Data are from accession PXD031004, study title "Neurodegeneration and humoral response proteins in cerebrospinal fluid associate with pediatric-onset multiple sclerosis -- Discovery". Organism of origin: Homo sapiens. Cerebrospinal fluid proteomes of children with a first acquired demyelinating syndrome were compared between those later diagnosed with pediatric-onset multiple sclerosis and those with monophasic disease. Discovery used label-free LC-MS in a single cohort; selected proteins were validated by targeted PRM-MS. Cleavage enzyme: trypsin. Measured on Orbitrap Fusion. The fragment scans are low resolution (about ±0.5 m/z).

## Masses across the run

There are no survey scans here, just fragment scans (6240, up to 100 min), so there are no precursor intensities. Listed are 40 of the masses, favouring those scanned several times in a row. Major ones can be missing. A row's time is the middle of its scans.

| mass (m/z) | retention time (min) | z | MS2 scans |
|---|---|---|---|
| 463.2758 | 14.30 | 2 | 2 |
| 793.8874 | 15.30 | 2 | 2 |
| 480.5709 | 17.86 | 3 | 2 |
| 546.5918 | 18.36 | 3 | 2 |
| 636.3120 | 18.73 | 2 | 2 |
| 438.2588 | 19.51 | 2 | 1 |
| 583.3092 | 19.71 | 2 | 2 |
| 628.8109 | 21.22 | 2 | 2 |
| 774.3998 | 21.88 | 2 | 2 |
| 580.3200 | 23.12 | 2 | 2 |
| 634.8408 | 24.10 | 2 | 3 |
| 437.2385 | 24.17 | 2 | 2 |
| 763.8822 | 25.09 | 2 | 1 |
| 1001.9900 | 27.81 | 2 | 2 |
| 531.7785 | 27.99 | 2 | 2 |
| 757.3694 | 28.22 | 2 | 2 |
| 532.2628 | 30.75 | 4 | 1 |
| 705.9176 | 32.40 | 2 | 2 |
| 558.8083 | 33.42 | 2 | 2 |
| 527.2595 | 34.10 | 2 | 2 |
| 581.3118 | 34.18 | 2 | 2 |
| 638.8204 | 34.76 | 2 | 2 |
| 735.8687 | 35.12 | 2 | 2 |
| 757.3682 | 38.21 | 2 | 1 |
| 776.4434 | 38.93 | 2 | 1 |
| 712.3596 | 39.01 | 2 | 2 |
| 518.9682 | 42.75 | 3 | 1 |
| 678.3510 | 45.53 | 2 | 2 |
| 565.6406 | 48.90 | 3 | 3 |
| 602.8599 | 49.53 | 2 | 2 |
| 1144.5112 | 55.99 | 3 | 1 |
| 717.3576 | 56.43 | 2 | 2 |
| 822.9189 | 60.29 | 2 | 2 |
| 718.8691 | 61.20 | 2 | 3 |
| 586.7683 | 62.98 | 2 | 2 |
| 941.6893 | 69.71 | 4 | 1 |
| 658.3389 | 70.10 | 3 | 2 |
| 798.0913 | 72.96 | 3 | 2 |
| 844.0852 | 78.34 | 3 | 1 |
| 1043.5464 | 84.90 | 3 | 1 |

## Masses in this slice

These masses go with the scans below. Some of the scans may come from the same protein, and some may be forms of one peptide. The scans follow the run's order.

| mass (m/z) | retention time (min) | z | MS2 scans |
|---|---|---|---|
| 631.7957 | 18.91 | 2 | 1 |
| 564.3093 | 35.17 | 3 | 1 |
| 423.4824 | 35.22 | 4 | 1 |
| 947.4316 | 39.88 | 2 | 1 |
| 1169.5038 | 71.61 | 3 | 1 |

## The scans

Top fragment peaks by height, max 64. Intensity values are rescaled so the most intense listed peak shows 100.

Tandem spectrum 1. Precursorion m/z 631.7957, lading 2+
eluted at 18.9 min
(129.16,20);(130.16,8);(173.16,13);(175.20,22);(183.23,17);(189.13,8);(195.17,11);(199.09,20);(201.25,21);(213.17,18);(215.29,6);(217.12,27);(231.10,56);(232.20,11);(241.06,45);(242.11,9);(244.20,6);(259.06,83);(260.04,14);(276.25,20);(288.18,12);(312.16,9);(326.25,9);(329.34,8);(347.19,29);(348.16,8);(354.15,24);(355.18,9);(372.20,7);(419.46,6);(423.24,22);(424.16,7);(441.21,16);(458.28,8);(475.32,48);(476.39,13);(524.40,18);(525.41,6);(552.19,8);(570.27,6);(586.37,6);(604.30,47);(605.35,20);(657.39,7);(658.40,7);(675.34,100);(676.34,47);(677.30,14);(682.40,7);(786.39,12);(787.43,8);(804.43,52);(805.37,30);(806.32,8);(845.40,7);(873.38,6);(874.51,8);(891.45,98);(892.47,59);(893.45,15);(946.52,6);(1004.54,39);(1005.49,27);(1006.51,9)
Fragment matches: y1 +R = 175.20, y2 +T = 276.25, y3 +A = 347.19, y4 +Q = 475.32, y5 +E = 604.30, y6 +A = 675.34, y7 +E = 804.43, y8 +S = 891.45, y9 +L = 1004.54, b2 +Q[Deamidated]E = 259.06, b3 +L = 372.20, y4-NH3 = 458.28, y5-H2O = 586.37, y6-H2O = 657.39, y7-H2O = 786.39, y8-H2O = 873.38, y8-NH3 = 874.51, b2-H2O = 241.06, b3-H2O = 354.15, b4-H2O = 441.21, b5-H2O = 570.27, a2 = 231.10, y4 M+1 = 476.39, y5 M+1 = 605.35, y6 M+1 = 676.34, y7 M+1 = 805.37, y8 M+1 = 892.47, y9 M+1 = 1005.49
Plausible peptides:
- Q[Deamidated]ELSEAEQATR (0.98)

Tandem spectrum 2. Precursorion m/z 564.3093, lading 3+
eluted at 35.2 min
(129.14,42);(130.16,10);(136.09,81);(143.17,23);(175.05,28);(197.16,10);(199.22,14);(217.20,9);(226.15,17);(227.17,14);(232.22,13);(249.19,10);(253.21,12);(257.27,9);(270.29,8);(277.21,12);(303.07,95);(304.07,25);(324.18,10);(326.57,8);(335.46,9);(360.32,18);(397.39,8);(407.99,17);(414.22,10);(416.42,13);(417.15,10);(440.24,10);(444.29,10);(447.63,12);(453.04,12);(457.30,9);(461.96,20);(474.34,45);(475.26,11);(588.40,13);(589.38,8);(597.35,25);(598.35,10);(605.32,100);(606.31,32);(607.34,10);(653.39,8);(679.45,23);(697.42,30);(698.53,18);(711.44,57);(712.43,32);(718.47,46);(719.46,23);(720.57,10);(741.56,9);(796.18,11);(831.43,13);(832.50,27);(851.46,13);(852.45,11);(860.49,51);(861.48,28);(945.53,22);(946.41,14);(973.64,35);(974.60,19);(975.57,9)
Fragment matches: y1 +R = 175.05, y2 +G = 232.22, y3 +K = 360.32, y4 +N = 474.34, y5 +M = 605.32, y6 +I = 718.47, y7 2+ +L = 416.42, y11 2+ = 711.44, b2 +IR = 270.29, b3 2+ +Y = 217.20, b5 +YT = 697.42, b6 +Y = 860.49, b7 +L = 973.64, y4-NH3 = 457.30, y8-NH3 3+ = 326.57, b2-NH3 = 253.21, b5-H2O = 679.45, imm(Y) = 136.09, y4 M+1 = 475.26, y5 M+1 = 606.31, y6 M+1 = 719.46, b6 M+1 = 861.48, b7 M+1 = 974.60
Plausible peptides:
- IRYYTYLIMNKGR (0.99)

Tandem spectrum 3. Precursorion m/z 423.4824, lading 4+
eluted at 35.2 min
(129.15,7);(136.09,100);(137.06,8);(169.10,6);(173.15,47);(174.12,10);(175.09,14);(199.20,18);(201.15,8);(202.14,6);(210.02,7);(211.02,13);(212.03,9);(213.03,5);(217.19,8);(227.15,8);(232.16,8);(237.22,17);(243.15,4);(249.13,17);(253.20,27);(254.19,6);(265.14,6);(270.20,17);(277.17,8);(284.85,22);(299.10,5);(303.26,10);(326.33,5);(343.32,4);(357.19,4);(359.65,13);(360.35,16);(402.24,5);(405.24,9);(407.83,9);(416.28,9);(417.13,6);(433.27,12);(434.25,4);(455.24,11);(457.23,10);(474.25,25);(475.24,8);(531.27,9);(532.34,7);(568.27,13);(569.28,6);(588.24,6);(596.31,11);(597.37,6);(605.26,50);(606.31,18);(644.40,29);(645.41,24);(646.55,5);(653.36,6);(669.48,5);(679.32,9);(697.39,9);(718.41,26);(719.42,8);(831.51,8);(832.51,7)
The same neutral mass as scan 2, in a different charge state and at about the same time. The peaks in common include scan 2's b2, b3 2+, b5, y1, y2, y4, y5 and y6.
Fragment matches: y1 +R = 175.09, y2 +G = 232.16, y4 +NK = 474.25, y5 +M = 605.26, y5 2+ = 303.26, y6 +I = 718.41, y6 2+ = 359.65, y7 +L = 831.51, b2 +IR = 270.20, b3 +Y = 433.27, b3 2+ = 217.19, b4 +Y = 596.31, b5 +T = 697.39, y4-NH3 = 457.23, b2-NH3 = 253.20, b5-H2O = 679.32, a3 = 405.24, a4 = 568.27, y7 2+ or b3-NH3 = 416.28, imm(Y) = 136.09, b3 M+1 = 434.25, y4 M+1 = 475.24, b4 M+1 = 597.37, y5 M+1 = 606.31, y6 M+1 = 719.42
Plausible peptides:
- IRYYTYLIMNKGR (0.99)

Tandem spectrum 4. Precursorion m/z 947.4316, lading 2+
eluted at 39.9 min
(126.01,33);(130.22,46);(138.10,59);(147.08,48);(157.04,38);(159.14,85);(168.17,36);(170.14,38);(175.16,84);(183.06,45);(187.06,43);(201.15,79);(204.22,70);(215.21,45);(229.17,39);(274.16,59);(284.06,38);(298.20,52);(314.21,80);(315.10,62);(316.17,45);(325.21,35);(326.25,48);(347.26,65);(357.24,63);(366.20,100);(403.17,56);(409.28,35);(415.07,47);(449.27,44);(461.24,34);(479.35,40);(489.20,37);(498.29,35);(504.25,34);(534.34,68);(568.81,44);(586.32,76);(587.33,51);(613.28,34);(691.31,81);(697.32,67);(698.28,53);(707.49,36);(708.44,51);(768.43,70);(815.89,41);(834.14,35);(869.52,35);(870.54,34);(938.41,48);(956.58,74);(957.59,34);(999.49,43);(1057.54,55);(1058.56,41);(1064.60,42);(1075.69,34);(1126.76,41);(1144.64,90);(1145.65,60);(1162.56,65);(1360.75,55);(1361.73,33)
Fragment matches: y1 +R = 175.16, y5 = 586.32, y8 +LQE = 956.58, y9 +T = 1057.54, y10 +S = 1144.64, y12 +ES = 1360.75, b2 +EA = 201.15, b5 +GEM[Oxidation] = 534.34, y8 M+1 = 957.59, y9 M+1 = 1058.56, y10 M+1 = 1145.65, y12 M+1 = 1361.73
Plausible peptides:
- EAGEM[Oxidation]ESSTLQESPRAR (0.90)

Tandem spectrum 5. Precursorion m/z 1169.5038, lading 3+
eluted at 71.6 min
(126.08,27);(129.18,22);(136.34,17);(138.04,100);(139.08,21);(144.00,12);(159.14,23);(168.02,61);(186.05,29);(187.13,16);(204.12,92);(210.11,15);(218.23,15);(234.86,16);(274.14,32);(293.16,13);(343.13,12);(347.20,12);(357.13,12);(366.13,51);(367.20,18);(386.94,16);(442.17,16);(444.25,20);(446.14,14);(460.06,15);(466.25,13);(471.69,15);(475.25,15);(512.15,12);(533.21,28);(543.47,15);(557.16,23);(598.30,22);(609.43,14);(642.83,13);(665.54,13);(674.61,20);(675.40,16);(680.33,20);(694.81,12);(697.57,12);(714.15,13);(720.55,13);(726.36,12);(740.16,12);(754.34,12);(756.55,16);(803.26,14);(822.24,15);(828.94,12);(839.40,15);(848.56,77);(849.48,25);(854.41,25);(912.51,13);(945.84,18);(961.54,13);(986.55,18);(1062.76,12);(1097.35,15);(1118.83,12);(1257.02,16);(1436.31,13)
Fragment matches: y3 +EAK = 347.20, y4 +V = 446.14, y5 +S = 533.21, y6 +F = 680.33, y8 +PA = 848.56, y9 +L = 961.54, b6 = 754.34, a1 or y1-H2O = 129.18, y2 or b3 2+ = 218.23, y8 M+1 = 849.48
Plausible peptides:
- RYDMMGTC[Carbamidomethyl]SYTMVELC[Carbamidomethyl]SEDDTLPAFSVEAK (0.90)

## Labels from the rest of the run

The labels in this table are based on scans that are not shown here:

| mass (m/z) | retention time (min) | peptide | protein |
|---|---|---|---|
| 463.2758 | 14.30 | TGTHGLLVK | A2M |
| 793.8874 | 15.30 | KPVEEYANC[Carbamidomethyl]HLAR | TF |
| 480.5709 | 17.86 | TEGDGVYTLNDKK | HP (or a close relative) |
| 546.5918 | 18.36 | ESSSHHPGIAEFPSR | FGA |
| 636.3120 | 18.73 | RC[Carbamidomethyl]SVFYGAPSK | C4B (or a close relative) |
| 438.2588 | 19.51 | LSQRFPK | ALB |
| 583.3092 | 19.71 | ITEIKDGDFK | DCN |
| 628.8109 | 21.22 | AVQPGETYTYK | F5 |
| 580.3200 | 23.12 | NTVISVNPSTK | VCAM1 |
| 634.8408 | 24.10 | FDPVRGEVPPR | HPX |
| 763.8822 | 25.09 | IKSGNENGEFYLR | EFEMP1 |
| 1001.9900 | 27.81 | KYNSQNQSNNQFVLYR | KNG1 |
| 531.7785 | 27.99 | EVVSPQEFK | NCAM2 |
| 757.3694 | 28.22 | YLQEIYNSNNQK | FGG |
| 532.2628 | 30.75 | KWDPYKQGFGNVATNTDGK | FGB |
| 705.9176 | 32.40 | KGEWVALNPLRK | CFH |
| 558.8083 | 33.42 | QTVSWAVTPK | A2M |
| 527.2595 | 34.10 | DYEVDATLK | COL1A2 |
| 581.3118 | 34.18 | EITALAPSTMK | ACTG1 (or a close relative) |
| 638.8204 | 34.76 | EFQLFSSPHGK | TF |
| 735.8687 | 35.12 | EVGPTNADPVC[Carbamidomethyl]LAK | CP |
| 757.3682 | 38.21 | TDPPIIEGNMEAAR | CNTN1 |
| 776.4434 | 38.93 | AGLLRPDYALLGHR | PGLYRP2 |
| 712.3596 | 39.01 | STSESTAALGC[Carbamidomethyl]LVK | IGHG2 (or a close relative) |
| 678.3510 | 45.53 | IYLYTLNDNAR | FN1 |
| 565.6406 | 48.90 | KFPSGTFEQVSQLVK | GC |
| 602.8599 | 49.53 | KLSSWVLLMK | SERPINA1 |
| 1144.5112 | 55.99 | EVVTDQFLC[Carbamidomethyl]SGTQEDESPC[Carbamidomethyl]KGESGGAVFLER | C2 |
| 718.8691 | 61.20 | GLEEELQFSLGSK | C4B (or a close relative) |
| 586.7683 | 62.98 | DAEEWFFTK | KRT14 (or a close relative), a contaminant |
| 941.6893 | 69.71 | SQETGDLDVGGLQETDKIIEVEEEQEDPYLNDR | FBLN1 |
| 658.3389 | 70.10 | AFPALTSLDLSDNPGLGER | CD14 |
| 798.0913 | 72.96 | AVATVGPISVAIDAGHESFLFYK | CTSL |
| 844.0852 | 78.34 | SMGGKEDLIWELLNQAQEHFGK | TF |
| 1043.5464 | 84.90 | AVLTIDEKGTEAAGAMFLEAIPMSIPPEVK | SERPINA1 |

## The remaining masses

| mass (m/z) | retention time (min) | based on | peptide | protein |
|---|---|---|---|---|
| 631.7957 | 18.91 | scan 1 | Q[Deamidated]ELSEAEQATR | C3 |
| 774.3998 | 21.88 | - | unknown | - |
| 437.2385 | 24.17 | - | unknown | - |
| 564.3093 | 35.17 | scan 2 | IRYYTYLIMNKGR | C3 |
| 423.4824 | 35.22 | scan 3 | IRYYTYLIMNKGR | C3 |
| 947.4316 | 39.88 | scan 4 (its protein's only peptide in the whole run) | EAGEM[Oxidation]ESSTLQESPRAR | ARHGAP31 (rests on one peptide) |
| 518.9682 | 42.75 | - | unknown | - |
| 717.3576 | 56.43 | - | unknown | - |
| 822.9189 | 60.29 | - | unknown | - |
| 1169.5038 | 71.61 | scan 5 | RYDMMGTC[Carbamidomethyl]SYTMVELC[Carbamidomethyl]SEDDTLPAFSVEAK | FCGBP |

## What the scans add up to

- Scans 1, 2 and 3: 2 peptides of Complement C3 (C3, P01024). These scans cover residues 429-439 and 487-499 of its 1663 residues.